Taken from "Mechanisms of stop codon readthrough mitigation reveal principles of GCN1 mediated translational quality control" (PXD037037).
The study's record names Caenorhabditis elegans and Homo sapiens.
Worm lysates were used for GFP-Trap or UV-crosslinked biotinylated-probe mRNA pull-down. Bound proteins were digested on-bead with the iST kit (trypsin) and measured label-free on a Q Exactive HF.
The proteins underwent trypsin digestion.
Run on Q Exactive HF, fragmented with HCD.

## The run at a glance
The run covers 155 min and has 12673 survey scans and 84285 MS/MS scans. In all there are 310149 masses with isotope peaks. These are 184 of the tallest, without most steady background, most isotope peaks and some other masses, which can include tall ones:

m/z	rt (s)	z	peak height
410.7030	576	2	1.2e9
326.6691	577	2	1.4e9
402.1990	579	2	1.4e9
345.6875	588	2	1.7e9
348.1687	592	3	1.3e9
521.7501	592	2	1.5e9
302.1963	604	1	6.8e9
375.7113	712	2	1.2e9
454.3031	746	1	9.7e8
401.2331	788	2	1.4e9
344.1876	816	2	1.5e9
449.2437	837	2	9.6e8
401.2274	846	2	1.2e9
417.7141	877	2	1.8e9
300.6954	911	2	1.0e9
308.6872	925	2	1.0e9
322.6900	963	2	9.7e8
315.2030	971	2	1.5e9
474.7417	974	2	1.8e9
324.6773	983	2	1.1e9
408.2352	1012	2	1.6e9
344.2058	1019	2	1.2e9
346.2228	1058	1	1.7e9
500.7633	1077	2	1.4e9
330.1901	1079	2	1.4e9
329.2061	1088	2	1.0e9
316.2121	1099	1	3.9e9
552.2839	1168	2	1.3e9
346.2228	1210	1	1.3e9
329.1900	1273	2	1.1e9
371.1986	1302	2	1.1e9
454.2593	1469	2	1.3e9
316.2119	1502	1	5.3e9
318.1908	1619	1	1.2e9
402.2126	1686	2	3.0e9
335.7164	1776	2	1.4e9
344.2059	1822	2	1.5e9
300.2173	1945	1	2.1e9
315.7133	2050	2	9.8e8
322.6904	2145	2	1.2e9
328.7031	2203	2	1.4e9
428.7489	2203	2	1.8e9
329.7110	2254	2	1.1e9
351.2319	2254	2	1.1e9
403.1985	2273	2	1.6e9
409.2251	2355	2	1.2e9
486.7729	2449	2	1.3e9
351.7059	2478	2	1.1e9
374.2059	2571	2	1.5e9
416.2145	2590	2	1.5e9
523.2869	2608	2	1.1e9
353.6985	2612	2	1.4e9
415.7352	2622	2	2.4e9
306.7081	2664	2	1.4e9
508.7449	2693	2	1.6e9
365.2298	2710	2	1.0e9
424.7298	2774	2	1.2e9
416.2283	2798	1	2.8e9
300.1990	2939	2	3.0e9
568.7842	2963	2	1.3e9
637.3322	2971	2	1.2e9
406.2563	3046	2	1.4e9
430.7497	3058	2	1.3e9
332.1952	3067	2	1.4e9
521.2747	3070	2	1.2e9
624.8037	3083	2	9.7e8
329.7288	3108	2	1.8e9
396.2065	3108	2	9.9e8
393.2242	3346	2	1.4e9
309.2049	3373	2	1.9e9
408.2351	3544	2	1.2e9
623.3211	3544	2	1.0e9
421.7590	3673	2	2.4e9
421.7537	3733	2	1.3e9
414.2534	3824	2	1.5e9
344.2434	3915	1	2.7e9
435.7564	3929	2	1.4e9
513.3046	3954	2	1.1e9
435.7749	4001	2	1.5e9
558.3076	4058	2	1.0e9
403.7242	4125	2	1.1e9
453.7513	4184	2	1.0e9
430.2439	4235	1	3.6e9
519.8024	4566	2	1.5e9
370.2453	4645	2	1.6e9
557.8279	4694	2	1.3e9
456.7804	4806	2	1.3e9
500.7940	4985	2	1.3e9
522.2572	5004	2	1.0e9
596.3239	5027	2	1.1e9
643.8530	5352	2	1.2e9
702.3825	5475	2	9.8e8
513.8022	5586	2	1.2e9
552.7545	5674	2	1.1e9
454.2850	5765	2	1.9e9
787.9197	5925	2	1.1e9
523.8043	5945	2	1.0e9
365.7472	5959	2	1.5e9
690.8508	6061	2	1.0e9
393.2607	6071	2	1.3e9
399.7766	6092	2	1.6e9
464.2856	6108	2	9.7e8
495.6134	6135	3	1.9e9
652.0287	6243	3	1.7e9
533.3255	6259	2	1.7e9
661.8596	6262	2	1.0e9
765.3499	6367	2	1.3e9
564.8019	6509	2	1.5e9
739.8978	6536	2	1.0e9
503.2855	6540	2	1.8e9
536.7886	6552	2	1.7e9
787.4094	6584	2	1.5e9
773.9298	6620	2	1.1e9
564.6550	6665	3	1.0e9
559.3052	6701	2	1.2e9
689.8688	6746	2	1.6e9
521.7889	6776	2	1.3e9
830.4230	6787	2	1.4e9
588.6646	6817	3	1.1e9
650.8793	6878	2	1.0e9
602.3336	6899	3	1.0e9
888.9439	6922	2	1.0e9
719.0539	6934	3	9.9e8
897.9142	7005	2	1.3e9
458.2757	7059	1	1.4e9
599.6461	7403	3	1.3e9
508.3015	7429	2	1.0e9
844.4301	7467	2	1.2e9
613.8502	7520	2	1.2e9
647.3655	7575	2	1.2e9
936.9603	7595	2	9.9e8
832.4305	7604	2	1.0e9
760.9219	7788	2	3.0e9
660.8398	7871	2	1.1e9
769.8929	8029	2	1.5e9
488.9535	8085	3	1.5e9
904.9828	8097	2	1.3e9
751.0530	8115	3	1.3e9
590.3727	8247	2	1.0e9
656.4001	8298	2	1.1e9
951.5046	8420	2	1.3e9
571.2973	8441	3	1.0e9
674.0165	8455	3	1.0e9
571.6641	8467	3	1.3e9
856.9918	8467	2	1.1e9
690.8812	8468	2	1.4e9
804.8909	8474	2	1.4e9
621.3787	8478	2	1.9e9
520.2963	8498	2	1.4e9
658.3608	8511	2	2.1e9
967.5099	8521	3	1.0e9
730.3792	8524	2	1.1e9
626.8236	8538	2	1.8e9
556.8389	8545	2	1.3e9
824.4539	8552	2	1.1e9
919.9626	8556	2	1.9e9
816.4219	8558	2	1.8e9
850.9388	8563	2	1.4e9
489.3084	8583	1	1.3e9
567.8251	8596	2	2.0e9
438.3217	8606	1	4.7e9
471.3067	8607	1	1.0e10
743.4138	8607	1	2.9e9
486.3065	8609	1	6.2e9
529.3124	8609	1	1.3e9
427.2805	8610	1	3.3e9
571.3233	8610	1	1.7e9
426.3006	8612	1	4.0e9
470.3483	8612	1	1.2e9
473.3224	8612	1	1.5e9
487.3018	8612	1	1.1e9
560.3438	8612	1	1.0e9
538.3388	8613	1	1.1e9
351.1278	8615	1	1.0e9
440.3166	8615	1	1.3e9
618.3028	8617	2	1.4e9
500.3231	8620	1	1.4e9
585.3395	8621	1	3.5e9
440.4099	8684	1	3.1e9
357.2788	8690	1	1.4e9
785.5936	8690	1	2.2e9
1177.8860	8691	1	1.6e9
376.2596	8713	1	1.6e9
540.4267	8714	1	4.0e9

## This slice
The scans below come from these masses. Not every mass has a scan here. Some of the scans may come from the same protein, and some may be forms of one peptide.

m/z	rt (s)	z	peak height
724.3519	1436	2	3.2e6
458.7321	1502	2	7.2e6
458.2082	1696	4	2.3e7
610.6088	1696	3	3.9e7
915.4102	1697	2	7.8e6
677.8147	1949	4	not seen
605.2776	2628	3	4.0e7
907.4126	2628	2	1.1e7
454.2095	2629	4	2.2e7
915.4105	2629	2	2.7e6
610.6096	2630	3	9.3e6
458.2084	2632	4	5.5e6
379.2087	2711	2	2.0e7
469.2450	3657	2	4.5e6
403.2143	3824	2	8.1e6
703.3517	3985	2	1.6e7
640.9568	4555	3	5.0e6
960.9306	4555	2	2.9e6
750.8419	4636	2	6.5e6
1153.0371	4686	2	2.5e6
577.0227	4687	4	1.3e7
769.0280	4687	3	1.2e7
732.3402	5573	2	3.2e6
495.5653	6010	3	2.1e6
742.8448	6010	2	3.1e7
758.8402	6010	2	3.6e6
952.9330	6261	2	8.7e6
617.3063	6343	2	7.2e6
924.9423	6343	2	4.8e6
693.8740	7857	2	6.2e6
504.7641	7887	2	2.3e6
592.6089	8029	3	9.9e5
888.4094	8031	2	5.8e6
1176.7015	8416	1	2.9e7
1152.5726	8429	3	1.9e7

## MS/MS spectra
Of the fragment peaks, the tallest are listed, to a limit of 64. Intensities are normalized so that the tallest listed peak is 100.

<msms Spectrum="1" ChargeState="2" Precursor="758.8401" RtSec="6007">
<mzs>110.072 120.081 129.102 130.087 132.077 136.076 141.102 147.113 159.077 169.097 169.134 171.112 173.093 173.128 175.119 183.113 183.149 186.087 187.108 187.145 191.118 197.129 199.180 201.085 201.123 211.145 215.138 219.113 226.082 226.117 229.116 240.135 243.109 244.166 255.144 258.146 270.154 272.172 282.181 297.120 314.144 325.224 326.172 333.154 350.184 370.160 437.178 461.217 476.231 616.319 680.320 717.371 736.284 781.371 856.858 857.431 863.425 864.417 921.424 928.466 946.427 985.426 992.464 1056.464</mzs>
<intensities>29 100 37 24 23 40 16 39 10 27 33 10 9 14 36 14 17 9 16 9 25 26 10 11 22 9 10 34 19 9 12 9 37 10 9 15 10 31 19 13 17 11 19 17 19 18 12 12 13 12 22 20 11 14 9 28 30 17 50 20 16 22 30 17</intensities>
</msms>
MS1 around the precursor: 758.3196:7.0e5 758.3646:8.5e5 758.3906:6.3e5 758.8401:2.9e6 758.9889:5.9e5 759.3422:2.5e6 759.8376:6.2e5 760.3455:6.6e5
ID: FANQAGM[Oxidation]TGFGM[Oxidation]PR (very high, 99%)
Source protein: Calponin-like protein OV9M (clik-1, Q23050)
Fragment annotation:
* 175.119 = y1
* 272.172 = y2
* 476.231 = y4
* 680.320 = y6
* 781.371 = y7
* 985.426 = y9
* 1056.464 = y10
* 219.113 = b2
* 333.154 = b3
* 461.217 = b4
* 255.144 = y2-17
* 616.319 = y6-64
* 717.371 = y7-64
* 921.424 = y9-64
* 992.464 = y10-64
* 191.118 = a2
* 314.144 = int(ANQ)
* 120.081 = Imm-F

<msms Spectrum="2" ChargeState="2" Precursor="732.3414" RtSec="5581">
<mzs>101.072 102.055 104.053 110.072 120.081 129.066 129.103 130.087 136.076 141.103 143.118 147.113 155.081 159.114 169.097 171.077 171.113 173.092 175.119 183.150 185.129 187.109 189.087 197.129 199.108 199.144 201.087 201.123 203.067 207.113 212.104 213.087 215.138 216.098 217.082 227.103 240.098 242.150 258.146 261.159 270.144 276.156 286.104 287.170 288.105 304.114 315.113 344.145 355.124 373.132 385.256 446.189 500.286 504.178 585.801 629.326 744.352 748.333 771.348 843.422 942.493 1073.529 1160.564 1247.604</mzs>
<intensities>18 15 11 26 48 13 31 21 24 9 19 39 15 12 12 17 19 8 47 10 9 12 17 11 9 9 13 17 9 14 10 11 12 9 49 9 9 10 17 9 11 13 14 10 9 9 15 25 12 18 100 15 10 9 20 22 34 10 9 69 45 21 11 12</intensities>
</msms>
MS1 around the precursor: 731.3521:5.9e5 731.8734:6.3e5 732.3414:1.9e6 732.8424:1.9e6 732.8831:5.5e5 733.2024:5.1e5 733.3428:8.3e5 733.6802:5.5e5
ID: TDSSMVVDEDPLR (very high, 99%)
Source protein: Mitochondrial fission factor (mff-2, P91344)
Fragment annotation:
* 175.119 = y1
* 385.256 = y3
* 500.286 = y4
* 629.326 = y5
* 744.352 = y6
* 843.422 = y7
* 942.493 = y8
* 1073.529 = y9
* 1160.564 = y10
* 1247.604 = y11
* 217.082 = b2
* 304.114 = b3
* 286.104 = b3-18
* 373.132 = b4-18
* 504.178 = b5-18
* 189.087 = a2
* 199.144 = int(VV)
* 203.067 = int(DS)
* 213.087 = int(DP)
* 344.145 = int(VDE)
* 102.055 = Imm-E
* 104.053 = Imm-M

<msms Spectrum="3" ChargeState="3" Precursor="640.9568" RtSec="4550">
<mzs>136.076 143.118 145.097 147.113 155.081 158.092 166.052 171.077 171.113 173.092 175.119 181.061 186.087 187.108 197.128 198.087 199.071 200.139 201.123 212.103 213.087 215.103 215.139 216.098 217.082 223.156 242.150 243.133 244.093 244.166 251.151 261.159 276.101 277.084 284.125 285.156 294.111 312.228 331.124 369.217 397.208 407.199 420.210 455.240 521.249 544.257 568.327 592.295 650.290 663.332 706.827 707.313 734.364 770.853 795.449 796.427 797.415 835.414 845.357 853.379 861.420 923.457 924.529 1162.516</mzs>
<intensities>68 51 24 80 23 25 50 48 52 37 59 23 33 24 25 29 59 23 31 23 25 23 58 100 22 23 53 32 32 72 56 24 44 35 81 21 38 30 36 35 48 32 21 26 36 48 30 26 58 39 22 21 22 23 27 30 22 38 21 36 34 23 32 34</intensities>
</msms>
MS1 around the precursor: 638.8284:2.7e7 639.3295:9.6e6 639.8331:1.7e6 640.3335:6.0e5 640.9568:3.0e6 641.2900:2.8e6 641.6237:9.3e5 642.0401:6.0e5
ID: TNDQDRDSQGFIHLQM[Oxidation] (high, 90%)
Source protein: Calponin-like protein OV9M (clik-1, Q23050)
Fragment annotation:
* 166.052 = y1
* 294.111 = y2
* 407.199 = y3
* 544.257 = y4
* 861.420 = y7
* 853.379 = y14^2+
* 216.098 = b2
* 331.124 = b3
* 276.101 = y2-18
* 277.084 = y2-17
* 198.087 = b2-18
* 199.071 = b2-17
* 455.240 = int(GFIH)

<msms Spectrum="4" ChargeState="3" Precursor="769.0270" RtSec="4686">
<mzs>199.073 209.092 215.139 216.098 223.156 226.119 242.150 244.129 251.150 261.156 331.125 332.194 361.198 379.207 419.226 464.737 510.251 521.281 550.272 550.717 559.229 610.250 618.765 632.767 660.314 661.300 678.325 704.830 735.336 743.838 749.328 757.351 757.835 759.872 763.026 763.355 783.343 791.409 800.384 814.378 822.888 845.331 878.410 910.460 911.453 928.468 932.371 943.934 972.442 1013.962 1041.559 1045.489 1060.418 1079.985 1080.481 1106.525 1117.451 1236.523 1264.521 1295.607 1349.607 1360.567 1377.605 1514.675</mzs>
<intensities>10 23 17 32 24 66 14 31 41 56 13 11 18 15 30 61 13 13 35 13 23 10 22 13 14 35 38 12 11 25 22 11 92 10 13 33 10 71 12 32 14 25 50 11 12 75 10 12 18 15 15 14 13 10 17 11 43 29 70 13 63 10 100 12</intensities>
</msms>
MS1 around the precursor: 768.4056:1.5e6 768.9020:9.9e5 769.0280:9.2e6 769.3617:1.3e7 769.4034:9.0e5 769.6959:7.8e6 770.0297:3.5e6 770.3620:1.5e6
Compared with scan 3, this peptide measures about 384.21 Da heavier. Shared peaks include scan 3's b2 and b3. Shifted by that mass, divided by the ion's charge: scan 3's y2 to 678.325 (y6 here), y3 to 791.409 (y7 here), y4 to 928.468 (y8 here), y14^2+ to 1045.489 (y18^2+ here).
ID: TNDQDRDSQGFIHLQMGTNK (very high, 99%)
Source protein: Calponin-like protein OV9M (clik-1, Q23050)
Fragment annotation:
* 261.156 = y2
* 419.226 = y4
* 678.325 = y6
* 791.409 = y7
* 928.468 = y8
* 464.737 = y8^2+
* 1041.559 = y9
* 521.281 = y9^2+
* 1045.489 = y18^2+
* 216.098 = b2
* 331.125 = b3
* 932.371 = b8
* 1117.451 = b10
* 559.229 = b10^2+
* 1264.521 = b11
* 632.767 = b11^2+
* 1377.605 = b12
* 1514.675 = b13
* 757.835 = b13^2+
* 814.378 = b14^2+
* 878.410 = b15^2+
* 943.934 = b16^2+
* 972.442 = b17^2+
* 1079.985 = b19^2+
* 244.129 = y2-17
* 660.314 = y6-18
* 661.300 = y6-17
* 910.460 = y8-18
* 199.073 = b2-17
* 550.717 = b10-17^2+
* 1360.567 = b12-17
* 749.328 = b13-17^2+
* 1013.962 = b18-18^2+
* 1236.523 = a11
* 1349.607 = a12
* 763.026 = prec-18^3+
* 763.355 = prec-17^3+
* 223.156 = int(IH-28)
* 242.150 = int(LQ)
* 251.150 = int(IH)
* 379.207 = int(HLQ)
* 510.251 = int(HLQM)
* 1080.481 = b19^2+ isotope

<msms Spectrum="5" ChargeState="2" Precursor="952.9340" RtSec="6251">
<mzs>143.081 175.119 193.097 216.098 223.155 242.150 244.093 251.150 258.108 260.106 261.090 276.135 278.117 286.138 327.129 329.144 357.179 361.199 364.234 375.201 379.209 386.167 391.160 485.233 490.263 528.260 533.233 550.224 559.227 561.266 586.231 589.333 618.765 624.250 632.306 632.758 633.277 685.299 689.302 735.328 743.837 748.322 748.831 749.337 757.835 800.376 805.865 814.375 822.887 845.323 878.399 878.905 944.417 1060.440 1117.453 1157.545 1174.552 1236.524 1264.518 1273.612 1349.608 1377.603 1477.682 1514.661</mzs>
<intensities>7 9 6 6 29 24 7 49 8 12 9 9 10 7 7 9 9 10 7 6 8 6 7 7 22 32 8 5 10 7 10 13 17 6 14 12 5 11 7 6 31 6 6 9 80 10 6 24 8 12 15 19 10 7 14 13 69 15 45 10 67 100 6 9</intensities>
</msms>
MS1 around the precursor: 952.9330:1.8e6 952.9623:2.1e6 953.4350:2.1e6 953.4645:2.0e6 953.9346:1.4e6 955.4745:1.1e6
Against scan 3, this peptide measures about 16.00 Da lighter. Shared peaks include that scan's b2. Shifted by that mass: that scan's y2 to 278.117, y4 to 528.260.
ID: TNDQDRDSQGFIHLQM (very high, 99%)
Source protein: Calponin-like protein OV9M (clik-1, Q23050)
Fragment annotation:
* 278.117 = y2
* 528.260 = y4
* 216.098 = b2
* 1060.440 = b9
* 1117.453 = b10
* 559.227 = b10^2+
* 1264.518 = b11
* 632.758 = b11^2+
* 1377.603 = b12
* 689.302 = b12^2+
* 1514.661 = b13
* 757.835 = b13^2+
* 814.375 = b14^2+
* 878.399 = b15^2+
* 260.106 = y2-18
* 261.090 = y2-17
* 1157.545 = y10-18
* 550.224 = b10-18^2+
* 624.250 = b11-17^2+
* 748.831 = b13-18^2+
* 805.865 = b14-17^2+
* 1236.524 = a11
* 1349.608 = a12
* 944.417 = prec-17^2+
* 223.155 = int(IH-28)
* 242.150 = int(LQ)
* 244.093 = int(DQ)
* 251.150 = int(IH)
* 364.234 = int(IHL)
* 379.209 = int(HLQ)
* 749.337 = b13-18^2+ isotope
* 878.905 = b15^2+ isotope

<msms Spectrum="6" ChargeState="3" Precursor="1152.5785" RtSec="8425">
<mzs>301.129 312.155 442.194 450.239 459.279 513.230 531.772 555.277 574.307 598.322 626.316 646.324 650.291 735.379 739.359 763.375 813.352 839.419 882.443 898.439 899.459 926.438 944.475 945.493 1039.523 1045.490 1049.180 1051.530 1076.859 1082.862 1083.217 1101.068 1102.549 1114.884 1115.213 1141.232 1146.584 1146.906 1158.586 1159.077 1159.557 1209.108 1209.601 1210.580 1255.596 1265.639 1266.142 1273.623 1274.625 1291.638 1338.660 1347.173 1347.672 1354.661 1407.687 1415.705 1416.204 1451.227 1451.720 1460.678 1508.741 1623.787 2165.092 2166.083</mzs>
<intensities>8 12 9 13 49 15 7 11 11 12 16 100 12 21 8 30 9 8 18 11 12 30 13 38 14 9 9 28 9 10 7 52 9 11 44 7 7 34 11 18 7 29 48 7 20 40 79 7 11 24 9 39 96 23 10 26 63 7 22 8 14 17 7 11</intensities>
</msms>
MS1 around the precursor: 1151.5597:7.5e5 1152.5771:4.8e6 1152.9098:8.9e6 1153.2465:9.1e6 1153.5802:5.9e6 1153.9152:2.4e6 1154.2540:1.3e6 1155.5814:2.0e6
ID: LPTENAHYLTDVPDVLTVADTQYPVEDQRR (very high, 99%)
Source protein: Mitochondrial fission factor (mff-2, P91344)
Fragment annotation:
* 459.279 = y3
* 574.307 = y4
* 450.239 = y7^2+
* 531.772 = y8^2+
* 1291.638 = y10
* 646.324 = y10^2+
* 739.359 = y12^2+
* 839.419 = y14^2+
* 945.493 = y16^2+
* 1051.530 = y18^2+
* 1101.068 = y19^2+
* 1158.586 = y20^2+
* 1209.108 = y21^2+
* 1265.639 = y22^2+
* 1347.173 = y23^2+
* 1415.705 = y24^2+
* 1451.227 = y25^2+
* 1114.884 = y29^3+
* 555.277 = b5
* 626.316 = b6
* 763.375 = b7
* 926.438 = b8
* 1039.523 = b9
* 1255.596 = b11
* 1354.661 = b12
* 1451.720 = b13
* 2165.092 = b20
* 882.443 = y7-17
* 1273.623 = y10-18
* 1274.625 = y10-17
* 1460.678 = y12-17
* 1338.660 = y23-17^2+
* 598.322 = a6
* 735.379 = a7
* 898.439 = a8
* 1146.584 = prec-18^3+
* 1146.906 = prec-17^3+
* 301.129 = int(HY)
* 312.155 = int(DVP)
* 442.194 = int(PTEN)
* 513.230 = int(PTENA)
* 650.291 = int(PTENAH)
* 1209.601 = y21^2+ isotope
* 1266.142 = y22^2+ isotope
* 1347.672 = y23^2+ isotope
* 1416.204 = y24^2+ isotope
* 2166.083 = b20 isotope

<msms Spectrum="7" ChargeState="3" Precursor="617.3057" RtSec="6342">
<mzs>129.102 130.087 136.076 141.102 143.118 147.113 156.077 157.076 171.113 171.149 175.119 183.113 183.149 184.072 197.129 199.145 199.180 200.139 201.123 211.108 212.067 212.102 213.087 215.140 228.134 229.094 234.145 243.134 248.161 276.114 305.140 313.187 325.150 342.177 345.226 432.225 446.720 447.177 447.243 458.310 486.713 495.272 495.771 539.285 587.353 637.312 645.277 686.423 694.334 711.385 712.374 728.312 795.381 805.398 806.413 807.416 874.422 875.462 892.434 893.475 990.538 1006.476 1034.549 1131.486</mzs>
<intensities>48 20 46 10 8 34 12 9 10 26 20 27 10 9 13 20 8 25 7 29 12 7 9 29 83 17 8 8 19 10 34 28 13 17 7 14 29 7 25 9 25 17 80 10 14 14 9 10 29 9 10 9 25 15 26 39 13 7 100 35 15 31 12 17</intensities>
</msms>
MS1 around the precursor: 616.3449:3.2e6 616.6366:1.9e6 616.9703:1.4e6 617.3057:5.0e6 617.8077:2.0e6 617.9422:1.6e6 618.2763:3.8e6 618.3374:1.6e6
ID: SQNQGEFNEEVEIGLR picked at isotope +1 (moderate, 65%)
Source protein: La-related protein 1 (larp-1, D5MCN2), if the peptide is right
Fragment annotation:
* 175.119 = y1
* 345.226 = y3
* 458.310 = y4
* 587.353 = y5
* 686.423 = y6

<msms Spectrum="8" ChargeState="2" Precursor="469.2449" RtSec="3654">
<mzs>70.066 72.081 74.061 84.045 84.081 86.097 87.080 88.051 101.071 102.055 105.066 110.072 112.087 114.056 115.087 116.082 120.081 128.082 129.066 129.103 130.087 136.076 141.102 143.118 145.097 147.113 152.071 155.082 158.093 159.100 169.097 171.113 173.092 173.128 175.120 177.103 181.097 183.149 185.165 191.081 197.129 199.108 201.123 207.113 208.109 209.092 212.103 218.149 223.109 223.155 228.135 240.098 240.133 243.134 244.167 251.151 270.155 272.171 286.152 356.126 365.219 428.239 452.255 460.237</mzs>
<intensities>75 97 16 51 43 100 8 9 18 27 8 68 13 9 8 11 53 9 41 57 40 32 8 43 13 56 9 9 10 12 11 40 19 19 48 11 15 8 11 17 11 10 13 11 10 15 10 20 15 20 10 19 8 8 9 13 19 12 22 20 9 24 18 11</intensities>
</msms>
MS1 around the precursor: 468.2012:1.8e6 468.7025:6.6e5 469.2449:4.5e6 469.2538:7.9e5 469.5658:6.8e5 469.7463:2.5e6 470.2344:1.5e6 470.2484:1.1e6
ID: QPM[Oxidation]LSFAK (moderate, 75%)
Source protein: La-related protein 1 (larp-1, D5MCN2), if the peptide is right
Fragment annotation:
* 147.113 = y1
* 218.149 = y2
* 365.219 = y3
* 452.255 = y4
* 129.103 = y1-18
* 130.087 = y1-17
* 201.123 = y2-17
* 208.109 = b2-18
* 209.092 = b2-17
* 356.126 = b3-17
* 101.071 = a1
* 460.237 = prec-18^2+
* 70.066 = Imm-P
* 84.045 = Imm-Q-17
* 84.081 = Imm-K-17
* 86.097 = Imm-L/I
* 120.081 = Imm-F

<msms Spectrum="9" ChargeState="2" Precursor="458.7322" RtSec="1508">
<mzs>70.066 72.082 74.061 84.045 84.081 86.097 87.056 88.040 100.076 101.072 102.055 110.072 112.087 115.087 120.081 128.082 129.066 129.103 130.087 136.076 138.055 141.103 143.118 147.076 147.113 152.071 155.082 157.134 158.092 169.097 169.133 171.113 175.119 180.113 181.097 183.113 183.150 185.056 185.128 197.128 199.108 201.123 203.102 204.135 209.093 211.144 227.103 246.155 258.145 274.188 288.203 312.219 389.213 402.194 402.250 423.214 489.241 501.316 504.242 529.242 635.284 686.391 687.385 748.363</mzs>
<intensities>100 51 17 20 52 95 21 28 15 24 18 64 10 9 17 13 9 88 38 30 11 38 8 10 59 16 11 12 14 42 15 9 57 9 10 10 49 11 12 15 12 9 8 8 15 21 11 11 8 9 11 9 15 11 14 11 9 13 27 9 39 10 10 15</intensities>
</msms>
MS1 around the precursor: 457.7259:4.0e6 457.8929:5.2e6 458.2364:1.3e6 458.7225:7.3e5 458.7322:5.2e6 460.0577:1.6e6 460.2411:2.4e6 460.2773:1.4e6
ID: APIMN[Deamidated]GNAK (very high, 99%)
Source protein: La-related protein 1 (larp-1, D5MCN2)
Fragment annotation:
* 147.113 = y1
* 389.213 = y4
* 504.242 = y5
* 635.284 = y6
* 748.363 = y7
* 423.214 = y8^2+
* 169.097 = b2
* 129.103 = y1-18
* 130.087 = y1-17
* 201.123 = y2-17
* 141.103 = a2
* 70.066 = Imm-P
* 84.081 = Imm-K-17
* 86.097 = Imm-L/I
* 87.056 = Imm-N

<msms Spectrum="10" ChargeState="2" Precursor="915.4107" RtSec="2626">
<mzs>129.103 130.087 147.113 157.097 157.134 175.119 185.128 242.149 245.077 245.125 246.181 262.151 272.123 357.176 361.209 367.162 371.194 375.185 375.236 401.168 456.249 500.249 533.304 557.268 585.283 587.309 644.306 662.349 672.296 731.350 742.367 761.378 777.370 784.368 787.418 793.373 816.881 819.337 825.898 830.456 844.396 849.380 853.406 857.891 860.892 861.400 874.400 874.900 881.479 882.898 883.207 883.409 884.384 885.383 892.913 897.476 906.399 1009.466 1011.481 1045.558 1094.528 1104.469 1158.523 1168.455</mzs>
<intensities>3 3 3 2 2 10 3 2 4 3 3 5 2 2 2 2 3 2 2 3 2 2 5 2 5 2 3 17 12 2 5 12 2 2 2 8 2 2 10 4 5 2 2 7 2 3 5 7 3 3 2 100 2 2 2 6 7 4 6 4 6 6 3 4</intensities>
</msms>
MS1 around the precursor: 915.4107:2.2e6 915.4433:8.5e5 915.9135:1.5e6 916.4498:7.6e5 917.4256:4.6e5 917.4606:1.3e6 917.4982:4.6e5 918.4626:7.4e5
ID: DEVRGDM[Oxidation]PHDEGTLSR (very high, 99%)
Source protein: Calponin-like protein OV9M (clik-1, Q23050)
Fragment annotation:
* 175.119 = y1
* 262.151 = y2
* 375.236 = y3
* 533.304 = y5
* 662.349 = y6
* 777.370 = y7
* 1011.481 = y9
* 1158.523 = y10
* 793.373 = y14^2+
* 857.891 = y15^2+
* 245.077 = b2
* 500.249 = b4
* 557.268 = b5
* 672.296 = b6
* 819.337 = b7
* 1168.455 = b10
* 245.125 = y2-17
* 1094.528 = y10-64
* 761.378 = y14-64^2+
* 784.368 = y14-18^2+
* 825.898 = y15-64^2+
* 849.380 = y15-17^2+
* 1104.469 = b10-64
* 883.409 = prec-64^2+
* 906.399 = prec-18^2+

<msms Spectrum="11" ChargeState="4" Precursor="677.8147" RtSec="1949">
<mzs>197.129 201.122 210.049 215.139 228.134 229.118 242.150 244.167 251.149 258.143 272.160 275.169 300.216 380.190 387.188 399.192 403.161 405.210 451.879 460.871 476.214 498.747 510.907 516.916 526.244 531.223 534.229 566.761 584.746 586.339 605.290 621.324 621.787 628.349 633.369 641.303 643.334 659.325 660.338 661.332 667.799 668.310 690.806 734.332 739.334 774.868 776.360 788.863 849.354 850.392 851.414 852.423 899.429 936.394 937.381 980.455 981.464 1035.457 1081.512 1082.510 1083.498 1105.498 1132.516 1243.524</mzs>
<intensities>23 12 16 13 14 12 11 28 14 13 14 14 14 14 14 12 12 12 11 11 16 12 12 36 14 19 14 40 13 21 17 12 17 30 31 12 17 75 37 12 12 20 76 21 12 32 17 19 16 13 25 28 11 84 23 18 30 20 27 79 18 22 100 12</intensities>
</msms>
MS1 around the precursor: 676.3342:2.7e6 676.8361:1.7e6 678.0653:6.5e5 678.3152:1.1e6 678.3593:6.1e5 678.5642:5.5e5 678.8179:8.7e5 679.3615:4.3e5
ID: ALTHTHDAHDSGHPVPVSDEAETER (very high, 99%)
Source protein: EF-hand domain-containing protein (CELE_T04F3.4, Q22159)
Fragment annotation:
* 405.210 = y3
* 605.290 = y5
* 734.332 = y6
* 849.354 = y7
* 936.394 = y8
* 1035.457 = y9
* 1132.516 = y10
* 566.761 = y10^2+
* 661.332 = b6
* 776.360 = b7
* 1243.524 = b12
* 690.806 = b13^2+
* 460.871 = b13^3+
* 739.334 = b14^2+
* 788.863 = b15^2+
* 526.244 = b15^3+
* 643.334 = b6-18

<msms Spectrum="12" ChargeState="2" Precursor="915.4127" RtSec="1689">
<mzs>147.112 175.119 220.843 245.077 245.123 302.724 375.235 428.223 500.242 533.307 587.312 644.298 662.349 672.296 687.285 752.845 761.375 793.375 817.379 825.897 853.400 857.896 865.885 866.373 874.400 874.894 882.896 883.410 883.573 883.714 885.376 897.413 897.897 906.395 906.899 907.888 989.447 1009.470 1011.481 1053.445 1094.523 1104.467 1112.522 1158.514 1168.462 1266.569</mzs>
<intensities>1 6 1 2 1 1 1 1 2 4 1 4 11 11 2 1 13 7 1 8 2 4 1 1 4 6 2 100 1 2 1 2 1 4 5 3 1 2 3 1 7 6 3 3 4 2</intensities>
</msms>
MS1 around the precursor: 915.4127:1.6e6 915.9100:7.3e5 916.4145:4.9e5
Same precursor as scan 10, but 16 min earlier. Shared peaks include scan 10's y1, y3, y5, y6, y9, y10, y14^2+ and y15^2+.
ID: DEVRGDM[Oxidation]PHDEGTLSR (very high, 99%)
Source protein: Calponin-like protein OV9M (clik-1, Q23050)
Fragment annotation:
* 175.119 = y1
* 375.235 = y3
* 533.307 = y5
* 662.349 = y6
* 1011.481 = y9
* 1158.514 = y10
* 793.375 = y14^2+
* 857.896 = y15^2+
* 245.077 = b2
* 500.242 = b4
* 672.296 = b6
* 1053.445 = b9
* 1168.462 = b10
* 245.123 = y2-17
* 897.413 = y8-17
* 1094.523 = y10-64
* 1266.569 = y12-64
* 761.375 = y14-64^2+
* 825.897 = y15-64^2+
* 989.447 = b9-64
* 1104.467 = b10-64
* 644.298 = a6
* 883.410 = prec-64^2+
* 906.899 = prec-17^2+
* 428.223 = int(VRGD)

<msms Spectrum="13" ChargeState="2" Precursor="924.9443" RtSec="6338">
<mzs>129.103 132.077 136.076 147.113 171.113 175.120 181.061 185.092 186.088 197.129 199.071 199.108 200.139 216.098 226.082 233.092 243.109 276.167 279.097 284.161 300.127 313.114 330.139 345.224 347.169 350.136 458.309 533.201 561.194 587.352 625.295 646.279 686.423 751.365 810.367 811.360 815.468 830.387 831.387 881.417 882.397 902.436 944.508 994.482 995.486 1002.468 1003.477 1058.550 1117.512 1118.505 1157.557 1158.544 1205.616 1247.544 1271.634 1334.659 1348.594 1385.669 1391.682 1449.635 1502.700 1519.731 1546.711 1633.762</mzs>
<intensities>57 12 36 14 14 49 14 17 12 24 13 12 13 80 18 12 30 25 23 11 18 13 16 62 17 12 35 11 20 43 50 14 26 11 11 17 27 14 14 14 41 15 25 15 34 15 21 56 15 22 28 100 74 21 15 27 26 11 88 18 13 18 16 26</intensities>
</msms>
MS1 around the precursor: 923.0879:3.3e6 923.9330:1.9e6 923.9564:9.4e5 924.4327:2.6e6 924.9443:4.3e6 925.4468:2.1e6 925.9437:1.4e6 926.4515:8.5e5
ID: SQNQGEFNEEVEIGLR (very high, 99%)
Source protein: La-related protein 1 (larp-1, D5MCN2)
Fragment annotation:
* 175.120 = y1
* 345.224 = y3
* 458.309 = y4
* 587.352 = y5
* 686.423 = y6
* 815.468 = y7
* 944.508 = y8
* 1058.550 = y9
* 1205.616 = y10
* 1334.659 = y11
* 1391.682 = y12
* 1519.731 = y13
* 1633.762 = y14
* 881.417 = y15^2+
* 216.098 = b2
* 330.139 = b3
* 1502.700 = y13-17
* 751.365 = y13-18^2+
* 199.071 = b2-17
* 313.114 = b3-17
* 171.113 = int(IG)
* 186.088 = int(QG)
* 243.109 = int(QN)

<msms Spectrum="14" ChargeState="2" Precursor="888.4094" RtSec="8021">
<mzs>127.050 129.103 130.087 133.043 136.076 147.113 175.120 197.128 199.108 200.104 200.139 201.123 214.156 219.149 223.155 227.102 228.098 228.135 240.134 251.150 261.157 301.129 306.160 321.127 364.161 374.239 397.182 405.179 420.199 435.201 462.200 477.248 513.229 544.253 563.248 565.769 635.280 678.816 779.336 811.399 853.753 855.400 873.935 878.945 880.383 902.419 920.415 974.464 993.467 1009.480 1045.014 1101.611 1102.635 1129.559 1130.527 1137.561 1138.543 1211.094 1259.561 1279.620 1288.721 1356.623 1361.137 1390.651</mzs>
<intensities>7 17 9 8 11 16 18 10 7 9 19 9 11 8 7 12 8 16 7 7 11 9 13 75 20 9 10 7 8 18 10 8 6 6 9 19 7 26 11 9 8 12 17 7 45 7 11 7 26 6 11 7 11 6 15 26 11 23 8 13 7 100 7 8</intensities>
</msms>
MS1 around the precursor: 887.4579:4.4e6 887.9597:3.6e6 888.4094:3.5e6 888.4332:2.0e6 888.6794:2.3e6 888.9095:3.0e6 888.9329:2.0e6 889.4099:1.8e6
ID: [Acetyl]-MFVPEHITATGDEMR (very high, 99%)
Source protein: Mitochondrial fission factor (mff-2, P91344)
Fragment annotation:
* 175.120 = y1
* 306.160 = y2
* 435.201 = y3
* 779.336 = y7
* 880.383 = y8
* 993.467 = y9
* 1130.527 = y10
* 565.769 = y10^2+
* 1259.561 = y11
* 1356.623 = y12
* 678.816 = y12^2+
* 321.127 = b2
* 420.199 = b3
* 197.128 = int(VP)
* 199.108 = int(PE-28)
* 223.155 = int(HI-28)
* 227.102 = int(PE)
* 251.150 = int(HI)
* 364.161 = int(PEH)
* 477.248 = int(PEHI)

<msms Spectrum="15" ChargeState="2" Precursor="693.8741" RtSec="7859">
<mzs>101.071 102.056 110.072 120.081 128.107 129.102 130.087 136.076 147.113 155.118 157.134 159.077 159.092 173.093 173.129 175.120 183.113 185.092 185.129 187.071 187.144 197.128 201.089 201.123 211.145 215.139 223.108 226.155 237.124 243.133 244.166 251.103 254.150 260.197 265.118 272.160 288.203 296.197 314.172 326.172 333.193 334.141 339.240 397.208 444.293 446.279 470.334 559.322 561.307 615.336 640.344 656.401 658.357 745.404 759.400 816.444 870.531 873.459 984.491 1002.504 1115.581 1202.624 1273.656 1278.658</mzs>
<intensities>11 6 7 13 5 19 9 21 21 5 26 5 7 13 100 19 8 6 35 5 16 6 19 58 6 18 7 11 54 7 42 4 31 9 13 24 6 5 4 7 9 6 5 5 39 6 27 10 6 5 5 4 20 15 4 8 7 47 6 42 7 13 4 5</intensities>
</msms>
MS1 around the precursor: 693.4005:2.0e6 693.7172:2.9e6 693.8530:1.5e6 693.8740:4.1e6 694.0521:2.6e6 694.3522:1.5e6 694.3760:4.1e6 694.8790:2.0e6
ID: LASIEGAWDGVIR (very high, 99%)
Source protein: PH domain-containing protein (obr-3, Q8MPR9)
Fragment annotation:
* 175.120 = y1
* 288.203 = y2
* 444.293 = y4
* 559.322 = y5
* 745.404 = y6
* 816.444 = y7
* 873.459 = y8
* 1002.504 = y9
* 1115.581 = y10
* 1202.624 = y11
* 1273.656 = y12
* 185.129 = b2
* 272.160 = b3
* 984.491 = y9-18
* 254.150 = b3-18
* 157.134 = a2
* 244.166 = a3
* 102.056 = Imm-E
* 159.092 = Imm-W
Looks chimeric with: EALTTTLADPLLK (2+, m/z 693.40): y1 147.113, b2 201.089, y2 260.197, b3 314.172, y4 470.334, y6 656.401, y8 870.531

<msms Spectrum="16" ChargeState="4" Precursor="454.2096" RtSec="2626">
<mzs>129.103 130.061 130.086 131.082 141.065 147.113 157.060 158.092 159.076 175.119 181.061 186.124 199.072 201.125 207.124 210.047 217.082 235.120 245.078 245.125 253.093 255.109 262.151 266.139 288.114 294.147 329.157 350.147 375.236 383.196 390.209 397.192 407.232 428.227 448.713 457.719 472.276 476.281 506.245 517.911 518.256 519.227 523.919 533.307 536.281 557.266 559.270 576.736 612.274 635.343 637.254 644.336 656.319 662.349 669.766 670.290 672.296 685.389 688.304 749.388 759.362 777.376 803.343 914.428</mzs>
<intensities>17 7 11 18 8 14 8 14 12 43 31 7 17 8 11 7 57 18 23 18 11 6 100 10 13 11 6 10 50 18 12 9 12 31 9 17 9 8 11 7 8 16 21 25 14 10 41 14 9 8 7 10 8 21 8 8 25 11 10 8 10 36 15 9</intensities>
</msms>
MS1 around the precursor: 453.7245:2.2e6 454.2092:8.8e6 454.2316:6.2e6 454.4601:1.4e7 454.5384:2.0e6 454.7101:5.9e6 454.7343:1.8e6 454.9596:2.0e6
Against scan 10, this peptide measures about 16.00 Da lighter. Recurring here: scan 10's b5, b6, y1, y2, y3, y5, y6 and y7. Moved by the same mass: scan 10's b7 to 803.343.
ID: DEVRGDMPHDEGTLSR (very high, 99%)
Source protein: Calponin-like protein OV9M (clik-1, Q23050)
Fragment annotation:
* 175.119 = y1
* 262.151 = y2
* 375.236 = y3
* 476.281 = y4
* 533.307 = y5
* 662.349 = y6
* 777.376 = y7
* 914.428 = y8
* 457.719 = y8^2+
* 506.245 = y9^2+
* 523.919 = y14^3+
* 245.078 = b2
* 557.266 = b5
* 672.296 = b6
* 803.343 = b7
* 519.227 = b9^2+
* 576.736 = b10^2+
* 669.766 = b12^2+
* 158.092 = y1-17
* 245.125 = y2-17
* 644.336 = y6-18
* 759.362 = y7-18
* 448.713 = y8-18^2+
* 217.082 = a2
* 131.082 = int(GT-28)
* 141.065 = int(GT-18)
* 159.076 = int(GT)
* 201.125 = int(LS)
* 207.124 = int(PH-28)
* 235.120 = int(PH)
* 253.093 = int(HD)
* 329.157 = int(RGD)
* 350.147 = int(PHD)
* 428.227 = int(VRGD)
* 637.254 = int(PHDEGT)

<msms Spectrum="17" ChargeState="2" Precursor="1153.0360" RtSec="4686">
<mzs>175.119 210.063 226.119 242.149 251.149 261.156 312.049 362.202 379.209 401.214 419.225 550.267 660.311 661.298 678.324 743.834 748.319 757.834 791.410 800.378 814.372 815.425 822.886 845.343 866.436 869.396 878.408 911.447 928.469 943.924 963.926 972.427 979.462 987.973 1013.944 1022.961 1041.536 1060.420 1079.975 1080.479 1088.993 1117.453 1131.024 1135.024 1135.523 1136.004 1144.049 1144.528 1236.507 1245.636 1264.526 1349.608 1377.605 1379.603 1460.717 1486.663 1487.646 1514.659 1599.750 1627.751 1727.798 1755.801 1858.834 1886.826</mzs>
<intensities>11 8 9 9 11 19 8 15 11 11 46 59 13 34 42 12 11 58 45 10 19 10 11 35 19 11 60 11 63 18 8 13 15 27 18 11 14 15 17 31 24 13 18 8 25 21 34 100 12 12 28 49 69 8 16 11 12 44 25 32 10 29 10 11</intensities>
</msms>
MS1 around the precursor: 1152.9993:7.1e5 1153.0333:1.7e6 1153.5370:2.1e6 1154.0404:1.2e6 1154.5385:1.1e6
Same neutral mass as scan 4, at another charge and at about the same time. The peaks in common include that scan's b17^2+, b19^2+, y2, y4, y6, y7, y8 and y9.
ID: TNDQDRDSQGFIHLQMGTNK (very high, 99%)
Source protein: Calponin-like protein OV9M (clik-1, Q23050)
Fragment annotation:
* 261.156 = y2
* 362.202 = y3
* 419.225 = y4
* 550.267 = y5
* 678.324 = y6
* 791.410 = y7
* 928.469 = y8
* 1041.536 = y9
* 1245.636 = y11
* 1460.717 = y13
* 866.436 = y15^2+
* 987.973 = y17^2+
* 845.343 = b7
* 1060.420 = b9
* 1117.453 = b10
* 1264.526 = b11
* 1377.605 = b12
* 1514.659 = b13
* 757.834 = b13^2+
* 1627.751 = b14
* 814.372 = b14^2+
* 1755.801 = b15
* 878.408 = b15^2+
* 1886.826 = b16
* 943.924 = b16^2+
* 972.427 = b17^2+
* 1022.961 = b18^2+
* 1079.975 = b19^2+
* 401.214 = y4-18
* 660.311 = y6-18
* 661.298 = y6-17
* 911.447 = y8-17
* 979.462 = y17-17^2+
* 869.396 = b15-18^2+
* 963.926 = b17-17^2+
* 1013.944 = b18-18^2+
* 1349.608 = a12
* 1486.663 = a13
* 1599.750 = a14
* 1144.049 = prec-18^2+
* 1144.528 = prec-17^2+
* 242.149 = int(LQ)
* 251.149 = int(IH)
* 379.209 = int(HLQ)
* 1080.479 = b19^2+ isotope

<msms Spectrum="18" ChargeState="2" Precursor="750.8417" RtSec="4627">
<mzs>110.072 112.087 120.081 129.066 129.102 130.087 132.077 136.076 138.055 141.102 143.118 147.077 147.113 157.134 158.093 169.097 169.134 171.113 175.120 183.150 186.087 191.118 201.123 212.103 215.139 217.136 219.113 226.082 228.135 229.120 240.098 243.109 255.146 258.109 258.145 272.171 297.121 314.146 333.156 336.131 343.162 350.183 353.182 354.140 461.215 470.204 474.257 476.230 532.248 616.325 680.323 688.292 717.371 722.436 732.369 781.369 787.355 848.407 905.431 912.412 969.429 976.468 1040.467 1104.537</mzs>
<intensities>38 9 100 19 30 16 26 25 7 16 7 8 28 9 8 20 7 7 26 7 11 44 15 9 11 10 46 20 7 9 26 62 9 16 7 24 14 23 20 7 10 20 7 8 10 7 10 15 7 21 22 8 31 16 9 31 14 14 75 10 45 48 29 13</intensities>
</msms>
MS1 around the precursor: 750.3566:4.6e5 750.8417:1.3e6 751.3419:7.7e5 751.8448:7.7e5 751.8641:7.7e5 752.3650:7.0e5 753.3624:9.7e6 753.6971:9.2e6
Against scan 1, this peptide measures about 16.00 Da lighter. Recurring here: that scan's b2, b3, b4, y1, y2, y4, y6 and y7. Shifted by that mass: scan 1's y9 to 969.429, y10 to 1040.467.
ID: FANQAGMTGFGM[Oxidation]PR (very high, 99%)
Source protein: Calponin-like protein OV9M (clik-1, Q23050)
Fragment annotation:
* 175.120 = y1
* 272.171 = y2
* 476.230 = y4
* 680.323 = y6
* 781.369 = y7
* 912.412 = y8
* 969.429 = y9
* 1040.467 = y10
* 219.113 = b2
* 333.156 = b3
* 461.215 = b4
* 532.248 = b5
* 158.093 = y1-17
* 255.146 = y2-17
* 616.325 = y6-64
* 717.371 = y7-64
* 848.407 = y8-64
* 905.431 = y9-64
* 976.468 = y10-64
* 191.118 = a2
* 314.146 = int(ANQ)
* 112.087 = Imm-R-17
* 120.081 = Imm-F

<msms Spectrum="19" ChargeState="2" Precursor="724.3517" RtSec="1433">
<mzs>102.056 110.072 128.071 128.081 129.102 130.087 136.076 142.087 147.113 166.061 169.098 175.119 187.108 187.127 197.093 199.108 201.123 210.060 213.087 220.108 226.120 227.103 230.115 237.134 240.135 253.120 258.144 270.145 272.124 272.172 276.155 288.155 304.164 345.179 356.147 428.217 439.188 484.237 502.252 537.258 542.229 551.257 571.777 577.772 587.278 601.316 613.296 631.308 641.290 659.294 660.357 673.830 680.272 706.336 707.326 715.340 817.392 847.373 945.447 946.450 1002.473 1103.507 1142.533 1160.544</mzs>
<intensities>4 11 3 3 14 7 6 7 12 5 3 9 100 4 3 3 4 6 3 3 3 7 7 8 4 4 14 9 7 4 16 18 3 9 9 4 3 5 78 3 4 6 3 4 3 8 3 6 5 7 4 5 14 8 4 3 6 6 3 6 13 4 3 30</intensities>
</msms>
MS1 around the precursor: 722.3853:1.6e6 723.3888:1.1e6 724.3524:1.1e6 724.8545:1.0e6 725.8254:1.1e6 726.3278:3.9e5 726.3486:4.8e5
ID: TK[Carboxymethyl]GTGGASEVPEEK (moderate, 75%)
Source protein: Calponin-like protein OV9M (clik-1, Q23050), if the peptide is right
Fragment annotation:
* 147.113 = y1
* 276.155 = y2
* 502.252 = y4
* 601.316 = y5
* 817.392 = y7
* 945.447 = y9
* 1002.473 = y10
* 1103.507 = y11
* 1160.544 = y12
* 673.830 = y13^2+
* 288.155 = b2
* 345.179 = b3
* 631.308 = b7
* 847.373 = b9
* 946.450 = b10
* 129.102 = y1-18
* 130.087 = y1-17
* 258.144 = y2-18
* 484.237 = y4-18
* 1142.533 = y12-18
* 571.777 = y12-18^2+
* 270.145 = b2-18
* 428.217 = b4-18
* 613.296 = b7-18
* 577.772 = b12-18^2+
* 715.340 = prec-18^2+
* 199.108 = int(PE-28)
* 227.103 = int(PE)
* 356.147 = int(PEE)
* 102.056 = Imm-E

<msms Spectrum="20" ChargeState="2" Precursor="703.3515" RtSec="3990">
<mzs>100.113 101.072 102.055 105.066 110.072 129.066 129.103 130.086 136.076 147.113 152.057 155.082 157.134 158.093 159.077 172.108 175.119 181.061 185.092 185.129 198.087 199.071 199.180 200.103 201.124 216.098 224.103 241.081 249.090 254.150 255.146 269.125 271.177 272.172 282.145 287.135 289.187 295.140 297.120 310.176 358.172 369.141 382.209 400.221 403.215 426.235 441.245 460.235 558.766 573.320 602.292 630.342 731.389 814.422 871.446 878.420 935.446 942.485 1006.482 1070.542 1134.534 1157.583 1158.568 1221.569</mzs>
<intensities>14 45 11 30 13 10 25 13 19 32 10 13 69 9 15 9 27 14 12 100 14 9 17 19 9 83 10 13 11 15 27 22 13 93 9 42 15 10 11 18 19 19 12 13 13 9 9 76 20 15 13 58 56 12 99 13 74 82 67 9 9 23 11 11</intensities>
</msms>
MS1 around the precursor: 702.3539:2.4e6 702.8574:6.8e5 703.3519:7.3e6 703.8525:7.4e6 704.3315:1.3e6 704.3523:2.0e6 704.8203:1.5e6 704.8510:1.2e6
ID: LASQAGM[Oxidation]TGIGMPR (very high, 99%)
Source protein: Calponin-like protein OV9M (clik-1, Q23050)
Fragment annotation:
* 175.119 = y1
* 272.172 = y2
* 403.215 = y3
* 460.235 = y4
* 573.320 = y5
* 630.342 = y6
* 731.389 = y7
* 878.420 = y8
* 935.446 = y9
* 1006.482 = y10
* 1221.569 = y12
* 185.129 = b2
* 400.221 = b4
* 1134.534 = b12
* 158.093 = y1-17
* 255.146 = y2-17
* 814.422 = y8-64
* 871.446 = y9-64
* 942.485 = y10-64
* 1070.542 = y11-64
* 558.766 = y11-18^2+
* 1157.583 = y12-64
* 254.150 = b3-18
* 382.209 = b4-18
* 157.134 = a2
* 129.066 = int(AG)
* 159.077 = int(AS)
* 172.108 = int(QA-28)
* 198.087 = int(SQ-18)
* 200.103 = int(QA)
* 216.098 = int(SQ)
* 249.090 = int(M[Oxidation]T)
* 269.125 = int(ASQ-18)
* 287.135 = int(ASQ)
* 358.172 = int(ASQA)
* 101.072 = Imm-Q

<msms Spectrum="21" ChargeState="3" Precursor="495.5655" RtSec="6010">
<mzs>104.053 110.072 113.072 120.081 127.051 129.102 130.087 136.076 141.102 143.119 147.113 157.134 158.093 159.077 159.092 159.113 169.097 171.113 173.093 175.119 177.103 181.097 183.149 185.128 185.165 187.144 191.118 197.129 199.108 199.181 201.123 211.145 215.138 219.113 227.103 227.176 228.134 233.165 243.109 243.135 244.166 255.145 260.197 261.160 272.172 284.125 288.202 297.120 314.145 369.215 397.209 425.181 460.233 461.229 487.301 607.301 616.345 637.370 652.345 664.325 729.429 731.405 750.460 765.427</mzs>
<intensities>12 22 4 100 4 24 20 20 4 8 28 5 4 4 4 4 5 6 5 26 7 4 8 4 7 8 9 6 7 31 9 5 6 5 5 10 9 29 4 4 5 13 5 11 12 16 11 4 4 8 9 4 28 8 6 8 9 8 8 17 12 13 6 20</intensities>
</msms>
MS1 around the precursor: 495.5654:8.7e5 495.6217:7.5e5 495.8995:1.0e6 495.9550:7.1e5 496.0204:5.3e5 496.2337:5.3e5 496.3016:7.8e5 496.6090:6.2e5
Against scan 18, this peptide measures about 15.99 Da lighter. Shared peaks include that scan's b2, y1 and y2. Shifted by that mass: scan 18's y4 to 460.233, y6 to 664.325.
ID: FANQAGMTGFGMPR (high, 90%)
Source protein: Calponin-like protein OV9M (clik-1, Q23050)
Fragment annotation:
* 175.119 = y1
* 272.172 = y2
* 460.233 = y4
* 607.301 = y5
* 664.325 = y6
* 219.113 = b2
* 158.093 = y1-17
* 255.145 = y2-17
* 191.118 = a2
* 314.145 = int(ANQ)
* 104.053 = Imm-M
* 120.081 = Imm-F

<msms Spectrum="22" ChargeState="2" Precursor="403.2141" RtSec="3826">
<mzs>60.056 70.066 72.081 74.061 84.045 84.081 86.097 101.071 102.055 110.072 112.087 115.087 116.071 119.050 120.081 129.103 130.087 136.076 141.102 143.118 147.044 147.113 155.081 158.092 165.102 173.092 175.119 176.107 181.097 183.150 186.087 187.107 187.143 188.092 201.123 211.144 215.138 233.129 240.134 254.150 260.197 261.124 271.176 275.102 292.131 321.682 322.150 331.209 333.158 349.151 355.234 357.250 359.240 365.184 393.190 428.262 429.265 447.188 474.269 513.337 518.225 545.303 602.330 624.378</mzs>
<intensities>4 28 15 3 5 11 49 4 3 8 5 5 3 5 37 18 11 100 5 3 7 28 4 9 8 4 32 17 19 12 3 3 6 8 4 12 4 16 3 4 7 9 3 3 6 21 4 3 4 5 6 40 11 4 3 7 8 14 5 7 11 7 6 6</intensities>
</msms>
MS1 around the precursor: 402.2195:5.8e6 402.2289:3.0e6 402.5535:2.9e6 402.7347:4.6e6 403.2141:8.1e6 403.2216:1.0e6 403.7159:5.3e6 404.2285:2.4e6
ID: LM[Oxidation]ADALR (low, 45%); else MISDAIR (low, 45%)
The fragments do not clearly separate these candidates.
Source protein: Inositol-trisphosphate 3-kinase A (ITPKA, P23677, Homo sapiens), if the peptide is right
Fragment annotation (best match):
* 175.119 = y1
* 359.240 = y3
* 474.269 = y4
* 545.303 = y5
* 261.124 = b2
* 447.188 = b4
* 518.225 = b5
* 158.092 = y1-17
* 271.176 = y2-17
* 233.129 = a2
* 86.097 = Imm-L/I
* 112.087 = Imm-R-17

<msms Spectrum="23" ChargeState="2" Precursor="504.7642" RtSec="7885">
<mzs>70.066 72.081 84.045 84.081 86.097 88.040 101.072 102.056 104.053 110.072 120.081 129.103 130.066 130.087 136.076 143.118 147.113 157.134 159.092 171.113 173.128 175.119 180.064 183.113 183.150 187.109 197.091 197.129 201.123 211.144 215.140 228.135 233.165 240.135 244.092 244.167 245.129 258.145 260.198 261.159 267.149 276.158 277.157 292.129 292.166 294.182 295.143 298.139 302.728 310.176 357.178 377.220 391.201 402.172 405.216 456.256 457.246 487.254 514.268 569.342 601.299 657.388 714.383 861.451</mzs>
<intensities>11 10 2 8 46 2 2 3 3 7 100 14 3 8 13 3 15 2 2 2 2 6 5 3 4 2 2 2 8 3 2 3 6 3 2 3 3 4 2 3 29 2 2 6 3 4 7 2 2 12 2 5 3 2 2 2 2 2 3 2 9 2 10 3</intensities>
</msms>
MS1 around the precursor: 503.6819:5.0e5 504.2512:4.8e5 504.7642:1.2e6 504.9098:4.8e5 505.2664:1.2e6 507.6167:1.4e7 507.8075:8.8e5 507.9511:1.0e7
ID: FFLSGFYK (very high, 99%)
Source protein: PH domain-containing protein (obr-3, Q8MPR9)
Fragment annotation:
* 147.113 = y1
* 310.176 = y2
* 457.246 = y3
* 514.268 = y4
* 601.299 = y5
* 714.383 = y6
* 861.451 = y7
* 295.143 = b2
* 129.103 = y1-18
* 130.087 = y1-17
* 292.166 = y2-18
* 267.149 = a2
* 173.128 = int(LS-28)
* 183.113 = int(LS-18)
* 201.123 = int(LS)
* 233.165 = int(FL-28)
* 240.135 = int(LSG-18)
* 258.145 = int(LSG)
* 261.159 = int(FL)
* 292.129 = int(SGF)
* 405.216 = int(FLSG)
* 84.081 = Imm-K-17
* 86.097 = Imm-L/I
* 120.081 = Imm-F
* 136.076 = Imm-Y

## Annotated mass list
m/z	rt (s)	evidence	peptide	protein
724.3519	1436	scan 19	TK[Carboxymethyl]GTGGASEVPEEK (uncertain)	clik-1, if the peptide is right
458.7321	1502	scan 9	APIMN[Deamidated]GNAK	larp-1
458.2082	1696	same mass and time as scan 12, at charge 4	DEVRGDM[Oxidation]PHDEGTLSR	clik-1
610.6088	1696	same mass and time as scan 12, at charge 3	DEVRGDM[Oxidation]PHDEGTLSR	clik-1
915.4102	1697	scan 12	DEVRGDM[Oxidation]PHDEGTLSR	clik-1
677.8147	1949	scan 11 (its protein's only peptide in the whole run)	ALTHTHDAHDSGHPVPVSDEAETER	EF-hand domain-containing protein (Q22159) (rests on one peptide)
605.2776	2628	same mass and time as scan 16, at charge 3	DEVRGDMPHDEGTLSR	clik-1
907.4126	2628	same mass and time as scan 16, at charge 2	DEVRGDMPHDEGTLSR	clik-1
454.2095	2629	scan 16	DEVRGDMPHDEGTLSR	clik-1
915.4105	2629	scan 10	DEVRGDM[Oxidation]PHDEGTLSR	clik-1
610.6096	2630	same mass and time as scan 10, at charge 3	DEVRGDM[Oxidation]PHDEGTLSR	clik-1
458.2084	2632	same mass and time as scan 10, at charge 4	DEVRGDM[Oxidation]PHDEGTLSR	clik-1
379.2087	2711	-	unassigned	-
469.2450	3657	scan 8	QPM[Oxidation]LSFAK (uncertain)	larp-1, if the peptide is right
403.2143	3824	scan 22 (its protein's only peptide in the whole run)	LM[Oxidation]ADALR (only a guess)	ITPKA, if the peptide is right (rests on one peptide)
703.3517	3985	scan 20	LASQAGM[Oxidation]TGIGMPR	clik-1
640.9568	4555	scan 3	TNDQDRDSQGFIHLQM[Oxidation]	clik-1
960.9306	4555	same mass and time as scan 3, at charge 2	TNDQDRDSQGFIHLQM[Oxidation]	clik-1
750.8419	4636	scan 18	FANQAGMTGFGM[Oxidation]PR	clik-1
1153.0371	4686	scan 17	TNDQDRDSQGFIHLQMGTNK	clik-1
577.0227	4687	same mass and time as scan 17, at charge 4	TNDQDRDSQGFIHLQMGTNK	clik-1
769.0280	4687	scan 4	TNDQDRDSQGFIHLQMGTNK	clik-1
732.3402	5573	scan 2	TDSSMVVDEDPLR	mff-2
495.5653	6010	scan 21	FANQAGMTGFGMPR	clik-1
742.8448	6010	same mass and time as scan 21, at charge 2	FANQAGMTGFGMPR	clik-1
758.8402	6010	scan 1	FANQAGM[Oxidation]TGFGM[Oxidation]PR	clik-1
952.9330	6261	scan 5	TNDQDRDSQGFIHLQM	clik-1
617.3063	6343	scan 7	SQNQGEFNEEVEIGLR picked at isotope +1 (uncertain)	larp-1, if the peptide is right
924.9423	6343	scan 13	SQNQGEFNEEVEIGLR	larp-1
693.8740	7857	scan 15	LASIEGAWDGVIR	obr-3
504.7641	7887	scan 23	FFLSGFYK	obr-3
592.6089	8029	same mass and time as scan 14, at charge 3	[Acetyl]-MFVPEHITATGDEMR	mff-2
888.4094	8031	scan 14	[Acetyl]-MFVPEHITATGDEMR	mff-2
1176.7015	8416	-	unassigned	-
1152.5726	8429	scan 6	LPTENAHYLTDVPDVLTVADTQYPVEDQRR	mff-2

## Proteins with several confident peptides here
- Scans 1, 3, 4, 5, 10, 12, 16, 17, 18, 20 and 21: 5 peptides of Calponin-like protein OV9M (clik-1, Q23050). These scans cover residues 210-223, 230-263 and 271-286 of its 406 residues. Scan 19 may belong here too.
- Scans 2, 6 and 14: 3 peptides of Mitochondrial fission factor (mff-2, P91344). These scans cover residues 1-15, 62-91 and 98-110 of its 161 residues.
- Scans 9 and 13: 2 peptides of La-related protein 1 (larp-1, D5MCN2). These scans cover residues 388-396 and 823-838 of its 1150 residues. Scans 7 and 8 may belong here too.
- Scans 15 and 23: 2 peptides of PH domain-containing protein (obr-3, Q8MPR9). These scans cover residues 369-376 and 530-542 of its 770 residues.